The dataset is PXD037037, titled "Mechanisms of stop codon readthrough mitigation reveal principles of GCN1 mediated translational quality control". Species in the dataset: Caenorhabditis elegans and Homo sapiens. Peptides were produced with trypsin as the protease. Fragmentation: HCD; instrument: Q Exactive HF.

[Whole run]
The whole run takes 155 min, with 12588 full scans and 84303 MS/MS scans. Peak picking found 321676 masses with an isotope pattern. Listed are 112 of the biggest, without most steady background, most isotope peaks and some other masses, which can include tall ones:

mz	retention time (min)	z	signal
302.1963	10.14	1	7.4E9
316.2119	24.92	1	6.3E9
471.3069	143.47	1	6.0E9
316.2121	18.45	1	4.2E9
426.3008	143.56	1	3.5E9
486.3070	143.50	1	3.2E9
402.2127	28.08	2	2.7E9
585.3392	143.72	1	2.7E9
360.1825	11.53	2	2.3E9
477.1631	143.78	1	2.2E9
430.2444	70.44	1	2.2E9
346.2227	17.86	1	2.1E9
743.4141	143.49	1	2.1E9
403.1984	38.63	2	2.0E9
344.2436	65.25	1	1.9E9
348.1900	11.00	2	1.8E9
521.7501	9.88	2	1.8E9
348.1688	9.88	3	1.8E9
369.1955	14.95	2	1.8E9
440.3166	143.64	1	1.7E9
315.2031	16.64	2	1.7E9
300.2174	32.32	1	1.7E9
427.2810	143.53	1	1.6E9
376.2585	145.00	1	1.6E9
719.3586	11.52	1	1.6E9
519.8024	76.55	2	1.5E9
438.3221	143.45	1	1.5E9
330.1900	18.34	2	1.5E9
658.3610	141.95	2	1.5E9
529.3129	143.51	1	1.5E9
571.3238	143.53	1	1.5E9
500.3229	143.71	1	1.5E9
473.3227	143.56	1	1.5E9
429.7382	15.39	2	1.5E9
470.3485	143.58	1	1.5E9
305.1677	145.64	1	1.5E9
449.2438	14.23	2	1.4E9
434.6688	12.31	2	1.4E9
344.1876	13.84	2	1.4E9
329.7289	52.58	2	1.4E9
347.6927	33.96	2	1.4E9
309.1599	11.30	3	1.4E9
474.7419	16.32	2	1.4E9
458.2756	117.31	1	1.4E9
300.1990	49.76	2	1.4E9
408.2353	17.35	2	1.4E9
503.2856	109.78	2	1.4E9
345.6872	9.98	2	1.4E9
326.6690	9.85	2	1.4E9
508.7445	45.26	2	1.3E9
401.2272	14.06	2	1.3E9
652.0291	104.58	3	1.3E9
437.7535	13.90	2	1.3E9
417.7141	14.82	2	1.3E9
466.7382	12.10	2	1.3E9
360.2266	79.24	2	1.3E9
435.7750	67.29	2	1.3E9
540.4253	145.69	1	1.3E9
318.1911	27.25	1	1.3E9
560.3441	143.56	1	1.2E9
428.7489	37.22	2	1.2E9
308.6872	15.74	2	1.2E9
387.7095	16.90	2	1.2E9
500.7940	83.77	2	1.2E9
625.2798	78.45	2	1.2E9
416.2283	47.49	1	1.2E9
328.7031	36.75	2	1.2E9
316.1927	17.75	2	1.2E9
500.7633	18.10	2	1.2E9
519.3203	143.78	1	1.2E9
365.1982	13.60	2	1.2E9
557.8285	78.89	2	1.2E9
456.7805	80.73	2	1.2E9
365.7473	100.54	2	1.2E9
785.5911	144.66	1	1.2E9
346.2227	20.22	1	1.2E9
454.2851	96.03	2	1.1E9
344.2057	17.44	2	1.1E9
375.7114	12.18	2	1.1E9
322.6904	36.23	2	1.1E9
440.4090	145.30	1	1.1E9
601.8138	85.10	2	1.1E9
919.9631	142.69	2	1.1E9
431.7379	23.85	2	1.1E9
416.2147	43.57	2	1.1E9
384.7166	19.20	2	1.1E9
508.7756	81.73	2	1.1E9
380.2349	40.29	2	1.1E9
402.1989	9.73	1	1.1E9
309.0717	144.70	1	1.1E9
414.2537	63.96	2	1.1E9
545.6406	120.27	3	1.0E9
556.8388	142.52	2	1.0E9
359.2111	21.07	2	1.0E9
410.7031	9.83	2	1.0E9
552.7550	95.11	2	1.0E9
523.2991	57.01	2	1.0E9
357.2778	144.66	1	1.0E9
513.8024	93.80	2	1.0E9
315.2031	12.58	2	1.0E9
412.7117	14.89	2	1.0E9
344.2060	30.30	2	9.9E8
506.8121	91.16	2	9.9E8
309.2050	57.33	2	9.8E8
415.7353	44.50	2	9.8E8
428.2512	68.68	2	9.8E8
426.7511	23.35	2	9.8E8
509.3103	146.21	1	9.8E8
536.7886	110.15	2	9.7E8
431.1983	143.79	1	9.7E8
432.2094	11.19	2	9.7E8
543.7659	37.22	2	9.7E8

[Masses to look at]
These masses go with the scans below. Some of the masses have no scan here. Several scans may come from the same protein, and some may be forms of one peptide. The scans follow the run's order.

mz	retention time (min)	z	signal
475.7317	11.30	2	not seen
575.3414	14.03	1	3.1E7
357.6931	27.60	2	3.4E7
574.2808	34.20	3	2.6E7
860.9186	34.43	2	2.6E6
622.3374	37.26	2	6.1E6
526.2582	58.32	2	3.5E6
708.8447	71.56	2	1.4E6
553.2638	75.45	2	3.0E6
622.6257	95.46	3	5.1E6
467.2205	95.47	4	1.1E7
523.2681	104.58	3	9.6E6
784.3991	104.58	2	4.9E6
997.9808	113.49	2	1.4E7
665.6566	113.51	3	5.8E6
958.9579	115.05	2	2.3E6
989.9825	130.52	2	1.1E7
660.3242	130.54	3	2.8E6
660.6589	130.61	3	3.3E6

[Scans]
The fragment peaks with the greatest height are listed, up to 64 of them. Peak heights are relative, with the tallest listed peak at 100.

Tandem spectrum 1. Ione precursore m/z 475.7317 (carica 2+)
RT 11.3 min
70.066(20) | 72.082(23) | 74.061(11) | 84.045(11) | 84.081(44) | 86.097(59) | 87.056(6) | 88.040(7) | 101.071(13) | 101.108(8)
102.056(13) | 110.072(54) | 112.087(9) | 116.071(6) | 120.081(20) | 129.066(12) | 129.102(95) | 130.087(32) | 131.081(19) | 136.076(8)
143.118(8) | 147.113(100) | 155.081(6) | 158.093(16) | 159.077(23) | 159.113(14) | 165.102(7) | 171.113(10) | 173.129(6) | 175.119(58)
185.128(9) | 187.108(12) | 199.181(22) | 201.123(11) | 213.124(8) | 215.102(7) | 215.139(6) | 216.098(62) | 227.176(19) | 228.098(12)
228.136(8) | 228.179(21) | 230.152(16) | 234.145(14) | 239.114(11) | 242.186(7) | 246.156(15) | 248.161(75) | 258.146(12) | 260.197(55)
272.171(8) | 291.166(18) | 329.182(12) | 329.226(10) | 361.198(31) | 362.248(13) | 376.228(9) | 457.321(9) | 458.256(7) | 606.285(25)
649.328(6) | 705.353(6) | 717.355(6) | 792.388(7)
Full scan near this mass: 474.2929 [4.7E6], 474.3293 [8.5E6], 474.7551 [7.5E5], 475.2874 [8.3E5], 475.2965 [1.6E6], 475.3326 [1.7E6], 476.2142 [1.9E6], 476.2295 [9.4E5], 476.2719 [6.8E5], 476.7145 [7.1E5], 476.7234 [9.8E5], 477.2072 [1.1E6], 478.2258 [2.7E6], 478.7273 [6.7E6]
First choice: SASVGSASER, very likely, 90%
From: Rho-GAP domain-containing protein (srgp-1, Q19370)
Peak identities:
70.066(20) unassigned | 72.082(23) immonium V | 74.061(11) unassigned | 84.045(11) immonium E-18 | 84.081(44) unassigned | 86.097(59) unassigned | 87.056(6) unassigned | 88.040(7) unassigned | 101.071(13) unassigned | 101.108(8) unassigned
102.056(13) immonium E | 110.072(54) unassigned | 112.087(9) immonium R-17 | 116.071(6) unassigned | 120.081(20) unassigned | 129.066(12) unassigned | 129.102(95) unassigned | 130.087(32) unassigned | 131.081(19) a2 | 136.076(8) unassigned
143.118(8) unassigned | 147.113(100) unassigned | 155.081(6) unassigned | 158.093(16) y1-17 | 159.077(23) b2 | 159.113(14) unassigned | 165.102(7) unassigned | 171.113(10) unassigned | 173.129(6) unassigned | 175.119(58) y1
185.128(9) unassigned | 187.108(12) unassigned | 199.181(22) unassigned | 201.123(11) unassigned | 213.124(8) unassigned | 215.102(7) unassigned | 215.139(6) unassigned | 216.098(62) unassigned | 227.176(19) unassigned | 228.098(12) b3-18
228.136(8) unassigned | 228.179(21) unassigned | 230.152(16) unassigned | 234.145(14) unassigned | 239.114(11) unassigned | 242.186(7) unassigned | 246.156(15) unassigned | 248.161(75) unassigned | 258.146(12) unassigned | 260.197(55) unassigned
272.171(8) unassigned | 291.166(18) unassigned | 329.182(12) unassigned | 329.226(10) unassigned | 361.198(31) unassigned | 362.248(13) unassigned | 376.228(9) unassigned | 457.321(9) unassigned | 458.256(7) unassigned | 606.285(25) y6
649.328(6) unassigned | 705.353(6) y7 | 717.355(6) unassigned | 792.388(7) y8

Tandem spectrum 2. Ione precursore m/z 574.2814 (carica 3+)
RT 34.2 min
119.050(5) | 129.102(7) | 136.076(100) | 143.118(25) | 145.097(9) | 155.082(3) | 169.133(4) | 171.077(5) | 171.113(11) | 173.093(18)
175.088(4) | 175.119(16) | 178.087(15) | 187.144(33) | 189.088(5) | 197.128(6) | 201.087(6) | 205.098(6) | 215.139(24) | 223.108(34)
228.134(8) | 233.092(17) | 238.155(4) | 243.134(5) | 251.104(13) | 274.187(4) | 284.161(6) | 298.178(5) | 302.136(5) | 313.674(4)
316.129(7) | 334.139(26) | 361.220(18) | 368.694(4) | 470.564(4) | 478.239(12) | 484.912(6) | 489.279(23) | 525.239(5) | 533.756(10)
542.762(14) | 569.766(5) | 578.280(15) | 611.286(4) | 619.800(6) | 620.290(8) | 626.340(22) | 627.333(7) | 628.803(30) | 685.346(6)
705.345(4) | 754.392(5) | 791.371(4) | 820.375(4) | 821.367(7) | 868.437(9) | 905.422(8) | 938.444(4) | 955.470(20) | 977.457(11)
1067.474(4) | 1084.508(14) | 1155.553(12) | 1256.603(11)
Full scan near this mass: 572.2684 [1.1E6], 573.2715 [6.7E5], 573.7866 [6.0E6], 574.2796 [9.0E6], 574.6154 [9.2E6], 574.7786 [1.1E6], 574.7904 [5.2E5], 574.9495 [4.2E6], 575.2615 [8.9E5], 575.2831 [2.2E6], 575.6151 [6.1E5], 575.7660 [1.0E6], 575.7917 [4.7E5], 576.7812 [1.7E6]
First choice: YSTLTAESNQHQSVR, near certain, 99%
From: V-type proton ATPase 116 kDa subunit a 1 (unc-32, P30628)
Peak identities:
119.050(5) unassigned | 129.102(7) unassigned | 136.076(100) immonium Y | 143.118(25) unassigned | 145.097(9) int(TA-28) | 155.082(3) int(TA-18) | 169.133(4) unassigned | 171.077(5) int(ST-18) | 171.113(11) unassigned | 173.093(18) int(TA)
175.088(4) unassigned | 175.119(16) y1 | 178.087(15) unassigned | 187.144(33) int(TL-28) | 189.088(5) int(ST) | 197.128(6) int(TL-18) | 201.087(6) int(AE) | 205.098(6) unassigned | 215.139(24) int(TL) | 223.108(34) a2
228.134(8) unassigned | 233.092(17) b2-18 | 238.155(4) unassigned | 243.134(5) unassigned | 251.104(13) b2 | 274.187(4) y2 | 284.161(6) unassigned | 298.178(5) unassigned | 302.136(5) int(TAE) | 313.674(4) y5^2
316.129(7) unassigned | 334.139(26) b3-18 | 361.220(18) y3 | 368.694(4) y6-18^2 | 470.564(4) unassigned | 478.239(12) y8^2 | 484.912(6) unassigned | 489.279(23) y4 | 525.239(5) unassigned | 533.756(10) y9-18^2
542.762(14) y9^2 | 569.766(5) y10-17^2 | 578.280(15) y10^2 | 611.286(4) unassigned | 619.800(6) y11-18^2 | 620.290(8) y11-17^2 | 626.340(22) y5 | 627.333(7) unassigned | 628.803(30) y11^2 | 685.346(6) y12^2
705.345(4) unassigned | 754.392(5) y6 | 791.371(4) unassigned | 820.375(4) unassigned | 821.367(7) unassigned | 868.437(9) y7 | 905.422(8) unassigned | 938.444(4) y8-17 | 955.470(20) y8 | 977.457(11) unassigned
1067.474(4) unassigned | 1084.508(14) y9 | 1155.553(12) y10 | 1256.603(11) y11

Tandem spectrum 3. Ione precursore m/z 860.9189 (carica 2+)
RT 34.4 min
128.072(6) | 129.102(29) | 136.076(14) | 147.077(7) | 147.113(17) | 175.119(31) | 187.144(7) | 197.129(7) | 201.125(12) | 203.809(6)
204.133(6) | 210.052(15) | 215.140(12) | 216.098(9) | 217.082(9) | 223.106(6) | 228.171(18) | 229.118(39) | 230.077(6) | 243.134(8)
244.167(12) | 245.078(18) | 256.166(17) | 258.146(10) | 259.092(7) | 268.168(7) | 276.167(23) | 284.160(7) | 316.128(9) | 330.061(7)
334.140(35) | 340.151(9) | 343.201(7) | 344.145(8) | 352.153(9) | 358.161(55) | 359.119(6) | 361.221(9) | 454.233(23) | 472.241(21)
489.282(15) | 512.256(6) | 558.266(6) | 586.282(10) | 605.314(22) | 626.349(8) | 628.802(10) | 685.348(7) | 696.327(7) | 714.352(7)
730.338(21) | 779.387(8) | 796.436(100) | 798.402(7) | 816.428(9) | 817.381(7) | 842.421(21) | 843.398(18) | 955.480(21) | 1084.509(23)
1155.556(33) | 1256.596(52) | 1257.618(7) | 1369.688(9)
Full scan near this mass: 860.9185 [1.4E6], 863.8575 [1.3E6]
The same neutral mass as scan 2, in a different charge state and at about the same time. Shared peaks include scan 2's y4, y5, y8, y9, y10, y11, y11^2 and y12^2.
First choice: YSTLTAESNQHQSVR, near certain, 99%
From: V-type proton ATPase 116 kDa subunit a 1 (unc-32, P30628)
Peak identities:
128.072(6) unassigned | 129.102(29) unassigned | 136.076(14) immonium Y | 147.077(7) unassigned | 147.113(17) unassigned | 175.119(31) y1 | 187.144(7) unassigned | 197.129(7) unassigned | 201.125(12) unassigned | 203.809(6) unassigned
204.133(6) unassigned | 210.052(15) unassigned | 215.140(12) unassigned | 216.098(9) unassigned | 217.082(9) unassigned | 223.106(6) a2 | 228.171(18) unassigned | 229.118(39) unassigned | 230.077(6) unassigned | 243.134(8) unassigned
244.167(12) unassigned | 245.078(18) unassigned | 256.166(17) unassigned | 258.146(10) unassigned | 259.092(7) unassigned | 268.168(7) unassigned | 276.167(23) unassigned | 284.160(7) unassigned | 316.128(9) unassigned | 330.061(7) unassigned
334.140(35) b3-18 | 340.151(9) unassigned | 343.201(7) unassigned | 344.145(8) unassigned | 352.153(9) b3 | 358.161(55) unassigned | 359.119(6) unassigned | 361.221(9) y3 | 454.233(23) unassigned | 472.241(21) unassigned
489.282(15) y4 | 512.256(6) unassigned | 558.266(6) unassigned | 586.282(10) unassigned | 605.314(22) unassigned | 626.349(8) y5 | 628.802(10) y11^2 | 685.348(7) y12^2 | 696.327(7) unassigned | 714.352(7) unassigned
730.338(21) unassigned | 779.387(8) y14^2 | 796.436(100) unassigned | 798.402(7) unassigned | 816.428(9) unassigned | 817.381(7) unassigned | 842.421(21) unassigned | 843.398(18) unassigned | 955.480(21) y8 | 1084.509(23) y9
1155.556(33) y10 | 1256.596(52) y11 | 1257.618(7) unassigned | 1369.688(9) y12

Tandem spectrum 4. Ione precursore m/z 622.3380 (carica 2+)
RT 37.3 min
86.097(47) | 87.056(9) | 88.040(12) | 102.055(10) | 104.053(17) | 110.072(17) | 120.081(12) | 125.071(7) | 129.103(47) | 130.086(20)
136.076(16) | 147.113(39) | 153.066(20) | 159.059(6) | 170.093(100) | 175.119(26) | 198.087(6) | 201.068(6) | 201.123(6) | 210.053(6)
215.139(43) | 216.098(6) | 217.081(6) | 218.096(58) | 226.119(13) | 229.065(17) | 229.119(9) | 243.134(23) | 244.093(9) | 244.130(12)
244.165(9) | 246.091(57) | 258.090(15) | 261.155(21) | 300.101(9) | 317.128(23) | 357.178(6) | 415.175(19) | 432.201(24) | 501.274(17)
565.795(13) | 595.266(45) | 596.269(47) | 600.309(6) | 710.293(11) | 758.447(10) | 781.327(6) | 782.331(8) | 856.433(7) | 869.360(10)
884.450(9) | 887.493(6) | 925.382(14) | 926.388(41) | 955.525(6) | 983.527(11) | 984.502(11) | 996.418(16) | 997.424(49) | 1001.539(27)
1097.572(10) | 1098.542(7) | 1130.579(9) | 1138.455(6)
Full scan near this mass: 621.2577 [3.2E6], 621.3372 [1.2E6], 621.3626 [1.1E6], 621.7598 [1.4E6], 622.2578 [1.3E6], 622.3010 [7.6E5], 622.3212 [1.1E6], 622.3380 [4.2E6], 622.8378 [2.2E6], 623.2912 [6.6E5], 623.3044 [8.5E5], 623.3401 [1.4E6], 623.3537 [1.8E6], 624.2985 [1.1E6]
First choice: LENELREVNK, near certain, 99%
From: V-type proton ATPase 116 kDa subunit a 1 (unc-32, P30628)
Peak identities:
86.097(47) immonium L/I | 87.056(9) immonium N | 88.040(12) unassigned | 102.055(10) immonium E | 104.053(17) unassigned | 110.072(17) unassigned | 120.081(12) unassigned | 125.071(7) unassigned | 129.103(47) y1-18 | 130.086(20) y1-17
136.076(16) unassigned | 147.113(39) y1 | 153.066(20) unassigned | 159.059(6) unassigned | 170.093(100) unassigned | 175.119(26) unassigned | 198.087(6) unassigned | 201.068(6) unassigned | 201.123(6) unassigned | 210.053(6) unassigned
215.139(43) a2 | 216.098(6) unassigned | 217.081(6) unassigned | 218.096(58) unassigned | 226.119(13) unassigned | 229.065(17) unassigned | 229.119(9) unassigned | 243.134(23) b2 | 244.093(9) unassigned | 244.130(12) y2-17
244.165(9) unassigned | 246.091(57) unassigned | 258.090(15) unassigned | 261.155(21) y2 | 300.101(9) unassigned | 317.128(23) unassigned | 357.178(6) b3 | 415.175(19) unassigned | 432.201(24) unassigned | 501.274(17) y8^2
565.795(13) y9^2 | 595.266(45) unassigned | 596.269(47) unassigned | 600.309(6) unassigned | 710.293(11) unassigned | 758.447(10) y6 | 781.327(6) unassigned | 782.331(8) unassigned | 856.433(7) unassigned | 869.360(10) unassigned
884.450(9) b7 | 887.493(6) y7 | 925.382(14) unassigned | 926.388(41) unassigned | 955.525(6) a8 | 983.527(11) b8 | 984.502(11) y8-17 | 996.418(16) unassigned | 997.424(49) unassigned | 1001.539(27) y8
1097.572(10) b9 | 1098.542(7) unassigned | 1130.579(9) y9 | 1138.455(6) unassigned

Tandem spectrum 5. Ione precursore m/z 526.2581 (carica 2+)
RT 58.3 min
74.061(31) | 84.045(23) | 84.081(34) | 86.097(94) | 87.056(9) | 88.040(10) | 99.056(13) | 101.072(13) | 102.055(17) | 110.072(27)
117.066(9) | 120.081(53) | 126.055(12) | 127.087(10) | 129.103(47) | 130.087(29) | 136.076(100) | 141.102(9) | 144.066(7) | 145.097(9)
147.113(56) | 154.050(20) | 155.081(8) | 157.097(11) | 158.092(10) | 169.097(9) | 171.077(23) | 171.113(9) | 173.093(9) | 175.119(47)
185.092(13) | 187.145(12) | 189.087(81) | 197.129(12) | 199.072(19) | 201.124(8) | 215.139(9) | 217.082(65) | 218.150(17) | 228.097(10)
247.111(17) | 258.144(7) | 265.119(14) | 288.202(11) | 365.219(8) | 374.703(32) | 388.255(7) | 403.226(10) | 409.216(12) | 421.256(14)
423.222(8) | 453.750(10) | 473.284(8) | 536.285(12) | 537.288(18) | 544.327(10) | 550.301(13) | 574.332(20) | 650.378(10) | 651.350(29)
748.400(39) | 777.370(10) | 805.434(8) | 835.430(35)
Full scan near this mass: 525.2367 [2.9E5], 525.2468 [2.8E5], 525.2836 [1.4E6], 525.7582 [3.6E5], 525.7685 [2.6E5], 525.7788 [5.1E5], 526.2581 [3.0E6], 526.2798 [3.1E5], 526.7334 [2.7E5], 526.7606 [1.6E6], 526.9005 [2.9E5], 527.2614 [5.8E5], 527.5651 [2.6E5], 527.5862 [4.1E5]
First choice: SESPTEFVR, near certain, 99%
From: Rho-GAP domain-containing protein (srgp-1, Q19370)
Peak identities:
74.061(31) immonium T | 84.045(23) immonium E-18 | 84.081(34) unassigned | 86.097(94) unassigned | 87.056(9) unassigned | 88.040(10) unassigned | 99.056(13) unassigned | 101.072(13) unassigned | 102.055(17) immonium E | 110.072(27) unassigned
117.066(9) unassigned | 120.081(53) immonium F | 126.055(12) unassigned | 127.087(10) unassigned | 129.103(47) unassigned | 130.087(29) unassigned | 136.076(100) unassigned | 141.102(9) unassigned | 144.066(7) unassigned | 145.097(9) unassigned
147.113(56) unassigned | 154.050(20) unassigned | 155.081(8) unassigned | 157.097(11) unassigned | 158.092(10) y1-17 | 169.097(9) unassigned | 171.077(23) unassigned | 171.113(9) unassigned | 173.093(9) unassigned | 175.119(47) y1
185.092(13) unassigned | 187.145(12) unassigned | 189.087(81) a2 | 197.129(12) unassigned | 199.072(19) b2-18 | 201.124(8) unassigned | 215.139(9) unassigned | 217.082(65) b2 | 218.150(17) unassigned | 228.097(10) unassigned
247.111(17) unassigned | 258.144(7) unassigned | 265.119(14) unassigned | 288.202(11) unassigned | 365.219(8) unassigned | 374.703(32) y6^2 | 388.255(7) unassigned | 403.226(10) unassigned | 409.216(12) y7-18^2 | 421.256(14) y3
423.222(8) unassigned | 453.750(10) unassigned | 473.284(8) unassigned | 536.285(12) unassigned | 537.288(18) unassigned | 544.327(10) unassigned | 550.301(13) y4 | 574.332(20) unassigned | 650.378(10) unassigned | 651.350(29) y5
748.400(39) y6 | 777.370(10) unassigned | 805.434(8) unassigned | 835.430(35) y7

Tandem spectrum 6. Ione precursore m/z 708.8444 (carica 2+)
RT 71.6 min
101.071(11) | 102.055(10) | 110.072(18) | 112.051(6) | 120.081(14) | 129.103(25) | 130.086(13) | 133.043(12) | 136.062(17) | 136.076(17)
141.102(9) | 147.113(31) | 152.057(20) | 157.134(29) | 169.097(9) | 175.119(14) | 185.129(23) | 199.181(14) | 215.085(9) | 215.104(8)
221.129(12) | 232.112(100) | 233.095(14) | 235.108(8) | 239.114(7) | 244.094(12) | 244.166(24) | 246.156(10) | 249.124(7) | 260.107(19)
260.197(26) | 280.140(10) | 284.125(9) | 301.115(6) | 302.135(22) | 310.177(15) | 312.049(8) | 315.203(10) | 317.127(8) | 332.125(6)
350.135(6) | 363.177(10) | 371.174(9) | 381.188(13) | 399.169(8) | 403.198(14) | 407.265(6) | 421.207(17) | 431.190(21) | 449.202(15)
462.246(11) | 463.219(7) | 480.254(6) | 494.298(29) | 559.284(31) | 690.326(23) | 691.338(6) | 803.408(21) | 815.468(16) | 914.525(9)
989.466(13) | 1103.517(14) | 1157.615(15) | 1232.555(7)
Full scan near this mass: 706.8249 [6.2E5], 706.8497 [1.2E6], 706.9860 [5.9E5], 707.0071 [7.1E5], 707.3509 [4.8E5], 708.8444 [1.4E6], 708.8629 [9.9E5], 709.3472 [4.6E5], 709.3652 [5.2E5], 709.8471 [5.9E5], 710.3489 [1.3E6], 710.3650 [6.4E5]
First choice: ALENGEIMPSEAR, near certain, 99%
From: 5'-3' exoribonuclease 1 (xrn-1, Q9BHK7)
Peak identities:
101.071(11) unassigned | 102.055(10) immonium E | 110.072(18) unassigned | 112.051(6) unassigned | 120.081(14) unassigned | 129.103(25) unassigned | 130.086(13) unassigned | 133.043(12) unassigned | 136.062(17) unassigned | 136.076(17) unassigned
141.102(9) unassigned | 147.113(31) unassigned | 152.057(20) unassigned | 157.134(29) a2 | 169.097(9) unassigned | 175.119(14) y1 | 185.129(23) b2 | 199.181(14) unassigned | 215.085(9) unassigned | 215.104(8) unassigned
221.129(12) unassigned | 232.112(100) unassigned | 233.095(14) unassigned | 235.108(8) unassigned | 239.114(7) unassigned | 244.094(12) unassigned | 244.166(24) unassigned | 246.156(10) y2 | 249.124(7) unassigned | 260.107(19) unassigned
260.197(26) unassigned | 280.140(10) unassigned | 284.125(9) unassigned | 301.115(6) unassigned | 302.135(22) unassigned | 310.177(15) unassigned | 312.049(8) unassigned | 315.203(10) unassigned | 317.127(8) unassigned | 332.125(6) unassigned
350.135(6) unassigned | 363.177(10) unassigned | 371.174(9) unassigned | 381.188(13) unassigned | 399.169(8) unassigned | 403.198(14) unassigned | 407.265(6) unassigned | 421.207(17) unassigned | 431.190(21) unassigned | 449.202(15) unassigned
462.246(11) unassigned | 463.219(7) unassigned | 480.254(6) unassigned | 494.298(29) unassigned | 559.284(31) y5 | 690.326(23) y6 | 691.338(6) unassigned | 803.408(21) y7 | 815.468(16) unassigned | 914.525(9) unassigned
989.466(13) y9 | 1103.517(14) y10 | 1157.615(15) unassigned | 1232.555(7) y11

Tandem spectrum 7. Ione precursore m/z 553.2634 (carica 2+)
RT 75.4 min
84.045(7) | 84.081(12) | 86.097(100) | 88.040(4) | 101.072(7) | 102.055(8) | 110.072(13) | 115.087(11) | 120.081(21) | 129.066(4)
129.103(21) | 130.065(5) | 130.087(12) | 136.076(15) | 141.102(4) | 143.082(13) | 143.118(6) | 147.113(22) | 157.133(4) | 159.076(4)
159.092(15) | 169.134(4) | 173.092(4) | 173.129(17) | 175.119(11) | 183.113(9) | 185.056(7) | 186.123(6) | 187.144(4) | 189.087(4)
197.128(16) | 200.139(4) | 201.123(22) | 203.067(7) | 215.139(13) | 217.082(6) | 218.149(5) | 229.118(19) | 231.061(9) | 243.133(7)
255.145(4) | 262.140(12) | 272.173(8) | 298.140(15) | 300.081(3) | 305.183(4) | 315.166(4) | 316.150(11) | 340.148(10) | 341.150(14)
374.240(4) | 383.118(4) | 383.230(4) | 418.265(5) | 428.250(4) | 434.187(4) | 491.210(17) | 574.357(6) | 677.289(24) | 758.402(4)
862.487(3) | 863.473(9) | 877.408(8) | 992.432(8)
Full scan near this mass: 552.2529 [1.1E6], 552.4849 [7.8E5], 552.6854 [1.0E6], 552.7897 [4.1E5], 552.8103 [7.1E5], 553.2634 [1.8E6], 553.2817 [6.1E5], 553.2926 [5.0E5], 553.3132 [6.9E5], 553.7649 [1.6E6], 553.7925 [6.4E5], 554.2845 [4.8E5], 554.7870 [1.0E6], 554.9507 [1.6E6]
First choice: IDSIWGGDDK, near certain, 99%
From: 5'-3' exoribonuclease 1 (xrn-1, Q9BHK7)
Peak identities:
84.045(7) unassigned | 84.081(12) immonium K-17 | 86.097(100) immonium L/I | 88.040(4) immonium D | 101.072(7) unassigned | 102.055(8) unassigned | 110.072(13) unassigned | 115.087(11) unassigned | 120.081(21) unassigned | 129.066(4) unassigned
129.103(21) y1-18 | 130.065(5) unassigned | 130.087(12) y1-17 | 136.076(15) unassigned | 141.102(4) unassigned | 143.082(13) unassigned | 143.118(6) unassigned | 147.113(22) y1 | 157.133(4) unassigned | 159.076(4) unassigned
159.092(15) immonium W | 169.134(4) unassigned | 173.092(4) unassigned | 173.129(17) unassigned | 175.119(11) unassigned | 183.113(9) unassigned | 185.056(7) int(DS-18) | 186.123(6) unassigned | 187.144(4) unassigned | 189.087(4) unassigned
197.128(16) unassigned | 200.139(4) unassigned | 201.123(22) a2 | 203.067(7) int(DS) | 215.139(13) unassigned | 217.082(6) unassigned | 218.149(5) unassigned | 229.118(19) b2 | 231.061(9) int(DD) | 243.133(7) unassigned
255.145(4) unassigned | 262.140(12) y2 | 272.173(8) unassigned | 298.140(15) b3-18 | 300.081(3) unassigned | 305.183(4) unassigned | 315.166(4) unassigned | 316.150(11) b3 | 340.148(10) unassigned | 341.150(14) unassigned
374.240(4) unassigned | 383.118(4) unassigned | 383.230(4) unassigned | 418.265(5) unassigned | 428.250(4) unassigned | 434.187(4) y4 | 491.210(17) y5 | 574.357(6) unassigned | 677.289(24) y6 | 758.402(4) unassigned
862.487(3) unassigned | 863.473(9) unassigned | 877.408(8) y8 | 992.432(8) y9

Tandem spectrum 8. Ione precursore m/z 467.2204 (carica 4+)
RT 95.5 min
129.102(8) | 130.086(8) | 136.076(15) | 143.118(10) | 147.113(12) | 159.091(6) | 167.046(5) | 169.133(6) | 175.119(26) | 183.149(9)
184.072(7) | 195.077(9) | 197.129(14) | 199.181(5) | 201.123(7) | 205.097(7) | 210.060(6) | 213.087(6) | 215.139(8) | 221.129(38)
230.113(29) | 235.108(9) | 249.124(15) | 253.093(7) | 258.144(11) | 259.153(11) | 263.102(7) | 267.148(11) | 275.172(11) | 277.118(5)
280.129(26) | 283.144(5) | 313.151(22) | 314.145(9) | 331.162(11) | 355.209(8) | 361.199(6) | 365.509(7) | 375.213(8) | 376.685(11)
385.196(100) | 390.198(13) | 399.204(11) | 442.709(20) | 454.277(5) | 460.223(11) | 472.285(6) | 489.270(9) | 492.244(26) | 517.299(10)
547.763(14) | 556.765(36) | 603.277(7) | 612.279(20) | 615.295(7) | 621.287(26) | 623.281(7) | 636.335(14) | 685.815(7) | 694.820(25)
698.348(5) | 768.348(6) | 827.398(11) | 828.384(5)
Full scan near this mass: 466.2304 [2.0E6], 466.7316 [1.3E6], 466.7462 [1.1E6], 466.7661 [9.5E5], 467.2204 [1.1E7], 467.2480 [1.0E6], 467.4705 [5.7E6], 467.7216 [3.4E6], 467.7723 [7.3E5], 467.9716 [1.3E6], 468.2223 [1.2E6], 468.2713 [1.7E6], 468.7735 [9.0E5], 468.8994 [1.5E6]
First choice: TQTFFEEVDHDRWR, near certain, 99%
From: V-type proton ATPase 116 kDa subunit a 1 (unc-32, P30628)
Peak identities:
129.102(8) unassigned | 130.086(8) unassigned | 136.076(15) unassigned | 143.118(10) unassigned | 147.113(12) unassigned | 159.091(6) immonium W | 167.046(5) unassigned | 169.133(6) unassigned | 175.119(26) y1 | 183.149(9) unassigned
184.072(7) unassigned | 195.077(9) unassigned | 197.129(14) unassigned | 199.181(5) unassigned | 201.123(7) unassigned | 205.097(7) unassigned | 210.060(6) unassigned | 213.087(6) b2-17 | 215.139(8) unassigned | 221.129(38) int(TF-28)
230.113(29) b2 | 235.108(9) unassigned | 249.124(15) int(TF) | 253.093(7) int(DH) | 258.144(11) unassigned | 259.153(11) y3^2 | 263.102(7) unassigned | 267.148(11) unassigned | 275.172(11) unassigned | 277.118(5) int(FE)
280.129(26) unassigned | 283.144(5) unassigned | 313.151(22) b3-18 | 314.145(9) unassigned | 331.162(11) b3 | 355.209(8) unassigned | 361.199(6) y2 | 365.509(7) unassigned | 375.213(8) unassigned | 376.685(11) y5-17^2
385.196(100) y5^2 | 390.198(13) unassigned | 399.204(11) unassigned | 442.709(20) y6^2 | 454.277(5) unassigned | 460.223(11) b4-18 | 472.285(6) unassigned | 489.270(9) unassigned | 492.244(26) y7^2 | 517.299(10) y3
547.763(14) y8-18^2 | 556.765(36) y8^2 | 603.277(7) unassigned | 612.279(20) y9-18^2 | 615.295(7) y4-17 | 621.287(26) y9^2 | 623.281(7) unassigned | 636.335(14) unassigned | 685.815(7) y10-18^2 | 694.820(25) y10^2
698.348(5) unassigned | 768.348(6) y11^2 | 827.398(11) unassigned | 828.384(5) unassigned

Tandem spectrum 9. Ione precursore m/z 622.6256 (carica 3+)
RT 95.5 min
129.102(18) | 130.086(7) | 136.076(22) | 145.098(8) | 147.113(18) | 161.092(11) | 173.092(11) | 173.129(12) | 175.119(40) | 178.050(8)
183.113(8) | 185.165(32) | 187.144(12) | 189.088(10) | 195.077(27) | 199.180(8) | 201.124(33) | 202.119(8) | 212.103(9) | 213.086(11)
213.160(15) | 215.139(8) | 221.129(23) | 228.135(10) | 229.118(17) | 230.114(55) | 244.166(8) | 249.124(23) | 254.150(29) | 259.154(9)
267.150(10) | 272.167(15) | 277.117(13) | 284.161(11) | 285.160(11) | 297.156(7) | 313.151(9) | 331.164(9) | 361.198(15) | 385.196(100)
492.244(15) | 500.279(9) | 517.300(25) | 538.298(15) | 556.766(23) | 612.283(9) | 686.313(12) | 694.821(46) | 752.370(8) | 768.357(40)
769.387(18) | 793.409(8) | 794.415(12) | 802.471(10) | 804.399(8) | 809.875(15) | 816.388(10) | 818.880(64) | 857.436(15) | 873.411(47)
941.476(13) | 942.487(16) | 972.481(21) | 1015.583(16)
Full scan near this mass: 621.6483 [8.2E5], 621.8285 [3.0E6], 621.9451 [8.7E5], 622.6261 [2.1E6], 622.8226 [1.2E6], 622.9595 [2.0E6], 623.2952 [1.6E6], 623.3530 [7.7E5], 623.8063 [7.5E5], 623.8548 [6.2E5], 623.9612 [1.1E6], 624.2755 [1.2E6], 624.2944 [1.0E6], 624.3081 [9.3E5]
Same neutral mass as scan 8, in a different charge state and at about the same time. Recurring here: that scan's y2, y3, y3^2, y5^2, y7^2, y8^2, y10^2 and y11^2.
First choice: TQTFFEEVDHDRWR, near certain, 99%
From: V-type proton ATPase 116 kDa subunit a 1 (unc-32, P30628)
Peak identities:
129.102(18) unassigned | 130.086(7) unassigned | 136.076(22) unassigned | 145.098(8) unassigned | 147.113(18) unassigned | 161.092(11) unassigned | 173.092(11) unassigned | 173.129(12) unassigned | 175.119(40) y1 | 178.050(8) unassigned
183.113(8) unassigned | 185.165(32) unassigned | 187.144(12) unassigned | 189.088(10) unassigned | 195.077(27) unassigned | 199.180(8) unassigned | 201.124(33) int(EV-28) | 202.119(8) a2 | 212.103(9) b2-18 | 213.086(11) b2-17
213.160(15) unassigned | 215.139(8) unassigned | 221.129(23) int(TF-28) | 228.135(10) unassigned | 229.118(17) int(EV) | 230.114(55) b2 | 244.166(8) unassigned | 249.124(23) int(TF) | 254.150(29) unassigned | 259.154(9) y3^2
267.150(10) unassigned | 272.167(15) unassigned | 277.117(13) int(FE) | 284.161(11) unassigned | 285.160(11) unassigned | 297.156(7) unassigned | 313.151(9) b3-18 | 331.164(9) b3 | 361.198(15) y2 | 385.196(100) y5^2
492.244(15) y7^2 | 500.279(9) unassigned | 517.300(25) y3 | 538.298(15) unassigned | 556.766(23) y8^2 | 612.283(9) y9-18^2 | 686.313(12) y10-17^2 | 694.821(46) y10^2 | 752.370(8) unassigned | 768.357(40) y11^2
769.387(18) y5 | 793.409(8) unassigned | 794.415(12) unassigned | 802.471(10) unassigned | 804.399(8) unassigned | 809.875(15) y12-18^2 | 816.388(10) unassigned | 818.880(64) y12^2 | 857.436(15) unassigned | 873.411(47) unassigned
941.476(13) unassigned | 942.487(16) unassigned | 972.481(21) unassigned | 1015.583(16) unassigned
Likely also present: GTIVGYDISYR [z=2] - y4 (538.30), y6 (816.39), y7 (873.41), y8 (972.48)

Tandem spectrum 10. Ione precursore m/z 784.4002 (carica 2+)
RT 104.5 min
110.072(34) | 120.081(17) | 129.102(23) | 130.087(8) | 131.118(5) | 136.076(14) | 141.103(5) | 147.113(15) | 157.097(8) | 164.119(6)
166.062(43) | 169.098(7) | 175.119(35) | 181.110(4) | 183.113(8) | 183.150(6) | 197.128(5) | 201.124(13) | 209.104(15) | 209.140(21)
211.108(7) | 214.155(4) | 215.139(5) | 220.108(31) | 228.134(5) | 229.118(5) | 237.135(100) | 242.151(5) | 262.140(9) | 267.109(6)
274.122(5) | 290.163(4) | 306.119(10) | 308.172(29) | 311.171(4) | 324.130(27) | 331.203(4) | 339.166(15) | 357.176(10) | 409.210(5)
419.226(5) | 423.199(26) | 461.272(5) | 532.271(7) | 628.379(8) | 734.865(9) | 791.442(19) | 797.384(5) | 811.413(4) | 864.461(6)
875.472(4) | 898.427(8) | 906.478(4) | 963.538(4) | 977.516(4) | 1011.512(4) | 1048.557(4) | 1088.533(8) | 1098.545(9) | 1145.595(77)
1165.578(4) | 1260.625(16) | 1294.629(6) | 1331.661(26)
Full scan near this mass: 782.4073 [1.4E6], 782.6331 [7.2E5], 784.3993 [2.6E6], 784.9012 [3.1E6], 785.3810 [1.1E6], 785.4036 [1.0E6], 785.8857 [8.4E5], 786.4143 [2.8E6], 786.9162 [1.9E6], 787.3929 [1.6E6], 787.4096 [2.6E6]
First choice: VHADPAADFQILDR, near certain, 99%
From: 5'-3' exoribonuclease 1 (xrn-1, Q9BHK7)
Peak identities:
110.072(34) immonium H | 120.081(17) immonium F | 129.102(23) unassigned | 130.087(8) unassigned | 131.118(5) unassigned | 136.076(14) unassigned | 141.103(5) int(PA-28) | 147.113(15) unassigned | 157.097(8) unassigned | 164.119(6) unassigned
166.062(43) unassigned | 169.098(7) int(PA) | 175.119(35) y1 | 181.110(4) int(HA-28) | 183.113(8) unassigned | 183.150(6) unassigned | 197.128(5) unassigned | 201.124(13) int(LD-28) | 209.104(15) int(HA) | 209.140(21) a2
211.108(7) unassigned | 214.155(4) int(QI-28) | 215.139(5) unassigned | 220.108(31) unassigned | 228.134(5) unassigned | 229.118(5) int(LD) | 237.135(100) b2 | 242.151(5) int(QI) | 262.140(9) unassigned | 267.109(6) unassigned
274.122(5) unassigned | 290.163(4) b3-18 | 306.119(10) unassigned | 308.172(29) b3 | 311.171(4) unassigned | 324.130(27) int(HAD) | 331.203(4) unassigned | 339.166(15) unassigned | 357.176(10) unassigned | 409.210(5) unassigned
419.226(5) unassigned | 423.199(26) b4 | 461.272(5) unassigned | 532.271(7) unassigned | 628.379(8) unassigned | 734.865(9) y13^2 | 791.442(19) y6 | 797.384(5) unassigned | 811.413(4) unassigned | 864.461(6) unassigned
875.472(4) unassigned | 898.427(8) unassigned | 906.478(4) y7 | 963.538(4) unassigned | 977.516(4) y8 | 1011.512(4) unassigned | 1048.557(4) unassigned | 1088.533(8) unassigned | 1098.545(9) unassigned | 1145.595(77) y10
1165.578(4) unassigned | 1260.625(16) y11 | 1294.629(6) unassigned | 1331.661(26) y12

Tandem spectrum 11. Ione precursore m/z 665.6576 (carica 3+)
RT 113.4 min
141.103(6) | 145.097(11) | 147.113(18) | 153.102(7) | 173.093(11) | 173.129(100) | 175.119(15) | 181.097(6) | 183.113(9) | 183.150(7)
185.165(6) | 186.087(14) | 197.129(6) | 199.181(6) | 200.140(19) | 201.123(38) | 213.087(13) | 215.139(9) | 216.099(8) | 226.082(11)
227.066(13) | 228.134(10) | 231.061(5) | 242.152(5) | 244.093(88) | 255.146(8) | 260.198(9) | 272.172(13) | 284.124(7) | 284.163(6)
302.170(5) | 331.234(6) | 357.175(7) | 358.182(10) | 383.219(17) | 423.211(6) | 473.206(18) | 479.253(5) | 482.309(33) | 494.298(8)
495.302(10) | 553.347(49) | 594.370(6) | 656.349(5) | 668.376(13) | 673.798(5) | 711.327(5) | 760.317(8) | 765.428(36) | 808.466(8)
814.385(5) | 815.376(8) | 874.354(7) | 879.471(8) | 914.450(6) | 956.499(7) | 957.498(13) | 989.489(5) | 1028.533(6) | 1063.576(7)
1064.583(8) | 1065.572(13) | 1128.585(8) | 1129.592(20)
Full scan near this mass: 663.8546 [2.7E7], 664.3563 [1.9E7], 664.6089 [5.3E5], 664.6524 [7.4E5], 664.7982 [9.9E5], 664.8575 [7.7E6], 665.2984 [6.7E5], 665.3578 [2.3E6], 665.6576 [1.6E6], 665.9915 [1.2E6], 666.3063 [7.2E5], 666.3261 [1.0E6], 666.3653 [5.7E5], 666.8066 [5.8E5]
First choice: DQIPM(+15.99)LDTGENPDAPLPR, near certain, 99%
From: V-type proton ATPase 116 kDa subunit a 1 (unc-32, P30628)
Peak identities:
141.103(6) unassigned | 145.097(11) unassigned | 147.113(18) unassigned | 153.102(7) unassigned | 173.093(11) unassigned | 173.129(100) unassigned | 175.119(15) y1 | 181.097(6) unassigned | 183.113(9) unassigned | 183.150(7) unassigned
185.165(6) unassigned | 186.087(14) unassigned | 197.129(6) unassigned | 199.181(6) unassigned | 200.140(19) unassigned | 201.123(38) unassigned | 213.087(13) unassigned | 215.139(9) unassigned | 216.099(8) a2 | 226.082(11) b2-18
227.066(13) b2-17 | 228.134(10) unassigned | 231.061(5) unassigned | 242.152(5) unassigned | 244.093(88) b2 | 255.146(8) y2-17 | 260.198(9) unassigned | 272.172(13) y2 | 284.124(7) int(PDA) | 284.163(6) unassigned
302.170(5) unassigned | 331.234(6) unassigned | 357.175(7) b3 | 358.182(10) int(IPM(+15.99)) | 383.219(17) y7^2 | 423.211(6) unassigned | 473.206(18) int(PM(+15.99)LD) | 479.253(5) unassigned | 482.309(33) y4 | 494.298(8) unassigned
495.302(10) unassigned | 553.347(49) y5 | 594.370(6) unassigned | 656.349(5) unassigned | 668.376(13) y6 | 673.798(5) unassigned | 711.327(5) unassigned | 760.317(8) unassigned | 765.428(36) y7 | 808.466(8) unassigned
814.385(5) unassigned | 815.376(8) unassigned | 874.354(7) unassigned | 879.471(8) y8 | 914.450(6) unassigned | 956.499(7) unassigned | 957.498(13) unassigned | 989.489(5) unassigned | 1028.533(6) unassigned | 1063.576(7) unassigned
1064.583(8) unassigned | 1065.572(13) unassigned | 1128.585(8) unassigned | 1129.592(20) unassigned

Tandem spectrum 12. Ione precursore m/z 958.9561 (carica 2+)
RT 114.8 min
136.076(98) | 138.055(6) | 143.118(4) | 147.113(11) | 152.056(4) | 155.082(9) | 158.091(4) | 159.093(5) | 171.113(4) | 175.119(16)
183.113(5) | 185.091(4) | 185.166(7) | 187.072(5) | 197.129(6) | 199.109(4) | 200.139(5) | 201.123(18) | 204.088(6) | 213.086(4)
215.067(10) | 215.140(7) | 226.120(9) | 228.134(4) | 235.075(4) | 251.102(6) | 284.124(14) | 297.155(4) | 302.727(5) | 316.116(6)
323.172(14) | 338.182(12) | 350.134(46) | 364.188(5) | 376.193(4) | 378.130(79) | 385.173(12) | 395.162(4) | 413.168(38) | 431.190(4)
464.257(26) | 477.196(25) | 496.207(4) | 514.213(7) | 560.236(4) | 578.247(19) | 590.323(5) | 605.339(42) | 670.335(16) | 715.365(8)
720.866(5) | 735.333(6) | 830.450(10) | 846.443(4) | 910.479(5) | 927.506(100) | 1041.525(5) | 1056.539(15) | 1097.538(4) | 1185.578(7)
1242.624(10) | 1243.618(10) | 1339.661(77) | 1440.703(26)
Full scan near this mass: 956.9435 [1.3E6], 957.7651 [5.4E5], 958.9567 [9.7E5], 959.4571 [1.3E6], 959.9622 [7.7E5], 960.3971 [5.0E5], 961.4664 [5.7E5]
First choice: (+42.01)-GDYVTPGEEPPQPGIYR, near certain, 99%
From: V-type proton ATPase 116 kDa subunit a 1 (unc-32, P30628)
Peak identities:
136.076(98) immonium Y | 138.055(6) unassigned | 143.118(4) int(GI-28) | 147.113(11) unassigned | 152.056(4) unassigned | 155.082(9) int(PG) | 158.091(4) y1-17 | 159.093(5) unassigned | 171.113(4) int(GI) | 175.119(16) y1
183.113(5) int(VT-18) | 185.091(4) unassigned | 185.166(7) unassigned | 187.072(5) a2 | 197.129(6) unassigned | 199.109(4) int(TP) | 200.139(5) unassigned | 201.123(18) int(VT) | 204.088(6) unassigned | 213.086(4) unassigned
215.067(10) b2 | 215.140(7) unassigned | 226.120(9) int(PQ) | 228.134(4) unassigned | 235.075(4) unassigned | 251.102(6) unassigned | 284.124(14) int(PGE) | 297.155(4) unassigned | 302.727(5) unassigned | 316.116(6) int(GEE)
323.172(14) int(PPQ) | 338.182(12) y2 | 350.134(46) a3 | 364.188(5) int(YVT) | 376.193(4) unassigned | 378.130(79) b3 | 385.173(12) int(TPGE) | 395.162(4) unassigned | 413.168(38) int(PGEE) | 431.190(4) unassigned
464.257(26) y8^2 | 477.196(25) b4 | 496.207(4) unassigned | 514.213(7) unassigned | 560.236(4) b5-18 | 578.247(19) b5 | 590.323(5) unassigned | 605.339(42) y5 | 670.335(16) y12^2 | 715.365(8) unassigned
720.866(5) y13^2 | 735.333(6) unassigned | 830.450(10) y7 | 846.443(4) unassigned | 910.479(5) y8-17 | 927.506(100) y8 | 1041.525(5) unassigned | 1056.539(15) y9 | 1097.538(4) unassigned | 1185.578(7) y10
1242.624(10) y11 | 1243.618(10) y11 13C | 1339.661(77) y12 | 1440.703(26) y13

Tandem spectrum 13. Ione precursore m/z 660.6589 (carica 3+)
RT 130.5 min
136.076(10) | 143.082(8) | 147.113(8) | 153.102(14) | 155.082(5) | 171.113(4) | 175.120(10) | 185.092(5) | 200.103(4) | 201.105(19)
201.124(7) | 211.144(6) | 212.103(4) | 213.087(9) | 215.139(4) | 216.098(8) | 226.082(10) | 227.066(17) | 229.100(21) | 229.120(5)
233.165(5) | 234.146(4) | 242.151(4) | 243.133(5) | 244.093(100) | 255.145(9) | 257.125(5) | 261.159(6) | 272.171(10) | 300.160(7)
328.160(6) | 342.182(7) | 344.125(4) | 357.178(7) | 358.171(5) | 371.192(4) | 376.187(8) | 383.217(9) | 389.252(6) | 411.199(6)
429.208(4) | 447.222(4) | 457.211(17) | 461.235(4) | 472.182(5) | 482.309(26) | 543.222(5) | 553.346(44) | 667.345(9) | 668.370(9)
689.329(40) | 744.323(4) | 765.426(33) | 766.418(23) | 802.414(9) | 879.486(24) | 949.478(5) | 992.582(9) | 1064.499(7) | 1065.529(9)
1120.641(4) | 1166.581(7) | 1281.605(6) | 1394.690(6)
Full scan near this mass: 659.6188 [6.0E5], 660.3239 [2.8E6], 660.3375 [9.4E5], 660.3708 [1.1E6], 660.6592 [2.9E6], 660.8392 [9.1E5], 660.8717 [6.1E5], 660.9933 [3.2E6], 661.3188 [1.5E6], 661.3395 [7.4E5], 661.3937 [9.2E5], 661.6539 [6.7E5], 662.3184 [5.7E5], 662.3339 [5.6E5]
First choice: DQIPMLDTGENPDAPLPR as its M+1 isotope, near certain, 99%
From: V-type proton ATPase 116 kDa subunit a 1 (unc-32, P30628)
Peak identities:
136.076(10) unassigned | 143.082(8) unassigned | 147.113(8) unassigned | 153.102(14) unassigned | 155.082(5) unassigned | 171.113(4) unassigned | 175.120(10) y1 | 185.092(5) int(PD-28) | 200.103(4) unassigned | 201.105(19) int(PM-28)
201.124(7) int(LD-28) | 211.144(6) int(IP) | 212.103(4) int(NP) | 213.087(9) int(PD) | 215.139(4) unassigned | 216.098(8) a2 | 226.082(10) b2-18 | 227.066(17) b2-17 | 229.100(21) int(PM) | 229.120(5) int(LD)
233.165(5) unassigned | 234.146(4) unassigned | 242.151(4) int(QI) | 243.133(5) unassigned | 244.093(100) b2 | 255.145(9) y2-17 | 257.125(5) unassigned | 261.159(6) unassigned | 272.171(10) y2 | 300.160(7) unassigned
328.160(6) unassigned | 342.182(7) unassigned | 344.125(4) unassigned | 357.178(7) b3 | 358.171(5) unassigned | 371.192(4) unassigned | 376.187(8) unassigned | 383.217(9) y7^2 | 389.252(6) unassigned | 411.199(6) unassigned
429.208(4) unassigned | 447.222(4) unassigned | 457.211(17) int(PMLD) | 461.235(4) unassigned | 472.182(5) unassigned | 482.309(26) y4 | 543.222(5) unassigned | 553.346(44) y5 | 667.345(9) unassigned | 668.370(9) y6
689.329(40) y13-17^2 | 744.323(4) unassigned | 765.426(33) y7 | 766.418(23) unassigned | 802.414(9) unassigned | 879.486(24) unassigned | 949.478(5) unassigned | 992.582(9) unassigned | 1064.499(7) unassigned | 1065.529(9) y10
1120.641(4) unassigned | 1166.581(7) y11 | 1281.605(6) y12 | 1394.690(6) y13

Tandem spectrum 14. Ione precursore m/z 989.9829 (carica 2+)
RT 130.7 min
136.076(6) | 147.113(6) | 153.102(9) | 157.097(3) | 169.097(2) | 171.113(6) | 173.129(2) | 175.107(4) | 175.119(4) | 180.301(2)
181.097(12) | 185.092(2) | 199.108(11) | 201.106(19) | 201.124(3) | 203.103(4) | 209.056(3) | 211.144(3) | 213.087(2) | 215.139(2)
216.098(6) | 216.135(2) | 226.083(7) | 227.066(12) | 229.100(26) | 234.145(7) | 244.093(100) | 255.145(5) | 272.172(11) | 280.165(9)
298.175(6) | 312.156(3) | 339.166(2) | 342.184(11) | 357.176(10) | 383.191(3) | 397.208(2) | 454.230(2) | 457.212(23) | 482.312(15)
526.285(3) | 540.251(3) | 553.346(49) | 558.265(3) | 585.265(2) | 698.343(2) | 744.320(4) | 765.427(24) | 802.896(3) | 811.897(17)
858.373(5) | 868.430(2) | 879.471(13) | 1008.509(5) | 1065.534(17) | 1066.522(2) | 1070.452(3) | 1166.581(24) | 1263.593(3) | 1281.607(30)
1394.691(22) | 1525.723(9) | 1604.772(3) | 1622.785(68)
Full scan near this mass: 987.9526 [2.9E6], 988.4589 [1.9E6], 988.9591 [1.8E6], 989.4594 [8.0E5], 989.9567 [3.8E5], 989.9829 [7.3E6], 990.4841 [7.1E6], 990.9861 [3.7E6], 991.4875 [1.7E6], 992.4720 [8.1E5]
Relative to scan 11, this peptide measures about 16.00 Da lighter. Shared peaks include scan 11's b2, b3, y1, y2, y4, y5, y7 and y8.
First choice: DQIPMLDTGENPDAPLPR, near certain, 99%
From: V-type proton ATPase 116 kDa subunit a 1 (unc-32, P30628)
Peak identities:
136.076(6) unassigned | 147.113(6) unassigned | 153.102(9) unassigned | 157.097(3) unassigned | 169.097(2) int(AP) | 171.113(6) unassigned | 173.129(2) unassigned | 175.107(4) unassigned | 175.119(4) y1 | 180.301(2) unassigned
181.097(12) unassigned | 185.092(2) int(PD-28) | 199.108(11) unassigned | 201.106(19) int(PM-28) | 201.124(3) unassigned | 203.103(4) unassigned | 209.056(3) unassigned | 211.144(3) int(IP) | 213.087(2) int(PD) | 215.139(2) unassigned
216.098(6) a2 | 216.135(2) unassigned | 226.083(7) b2-18 | 227.066(12) b2-17 | 229.100(26) int(PM) | 234.145(7) unassigned | 244.093(100) b2 | 255.145(5) y2-17 | 272.172(11) y2 | 280.165(9) unassigned
298.175(6) unassigned | 312.156(3) unassigned | 339.166(2) b3-18 | 342.184(11) int(IPM) | 357.176(10) b3 | 383.191(3) unassigned | 397.208(2) int(DAPL) | 454.230(2) b4 | 457.212(23) int(PMLD) | 482.312(15) y4
526.285(3) unassigned | 540.251(3) unassigned | 553.346(49) y5 | 558.265(3) unassigned | 585.265(2) b5 | 698.343(2) unassigned | 744.320(4) unassigned | 765.427(24) y7 | 802.896(3) y15-18^2 | 811.897(17) y15^2
858.373(5) unassigned | 868.430(2) y16^2 | 879.471(13) y8 | 1008.509(5) y9 | 1065.534(17) y10 | 1066.522(2) unassigned | 1070.452(3) unassigned | 1166.581(24) y11 | 1263.593(3) y12-18 | 1281.607(30) y12
1394.691(22) y13 | 1525.723(9) y14 | 1604.772(3) y15-18 | 1622.785(68) y15

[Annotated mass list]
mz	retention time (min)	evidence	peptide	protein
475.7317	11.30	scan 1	SASVGSASER	srgp-1
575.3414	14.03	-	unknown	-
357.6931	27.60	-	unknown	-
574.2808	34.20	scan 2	YSTLTAESNQHQSVR	unc-32
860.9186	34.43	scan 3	YSTLTAESNQHQSVR	unc-32
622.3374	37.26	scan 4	LENELREVNK	unc-32
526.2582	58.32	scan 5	SESPTEFVR	srgp-1
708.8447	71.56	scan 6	ALENGEIMPSEAR	xrn-1
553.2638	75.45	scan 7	IDSIWGGDDK	xrn-1
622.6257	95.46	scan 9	TQTFFEEVDHDRWR	unc-32
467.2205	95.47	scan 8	TQTFFEEVDHDRWR	unc-32
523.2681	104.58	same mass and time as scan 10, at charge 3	VHADPAADFQILDR	xrn-1
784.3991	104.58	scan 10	VHADPAADFQILDR	xrn-1
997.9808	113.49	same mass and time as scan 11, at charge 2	DQIPM(+15.99)LDTGENPDAPLPR	unc-32
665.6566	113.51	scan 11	DQIPM(+15.99)LDTGENPDAPLPR	unc-32
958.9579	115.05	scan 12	(+42.01)-GDYVTPGEEPPQPGIYR	unc-32
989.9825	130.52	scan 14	DQIPMLDTGENPDAPLPR	unc-32
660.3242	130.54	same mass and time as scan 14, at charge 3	DQIPMLDTGENPDAPLPR	unc-32
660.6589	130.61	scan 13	DQIPMLDTGENPDAPLPR as its M+1 isotope	unc-32

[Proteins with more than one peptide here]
- Scans 1 and 5: 2 peptides of Rho-GAP domain-containing protein (srgp-1, Q19370). These scans cover residues 472-481 and 627-635 of its 1059 residues.
- Scans 2, 3, 4, 8, 9, 11, 12, 13 and 14: 5 peptides of V-type proton ATPase 116 kDa subunit a 1 (unc-32, P30628). These scans cover residues 2-18, 87-104, 116-125, 147-160 and 729-743 of its 905 residues.
- Scans 6, 7 and 10: 3 peptides of 5'-3' exoribonuclease 1 (xrn-1, Q9BHK7). These scans cover residues 115-127, 780-789 and 1173-1186 of its 1591 residues.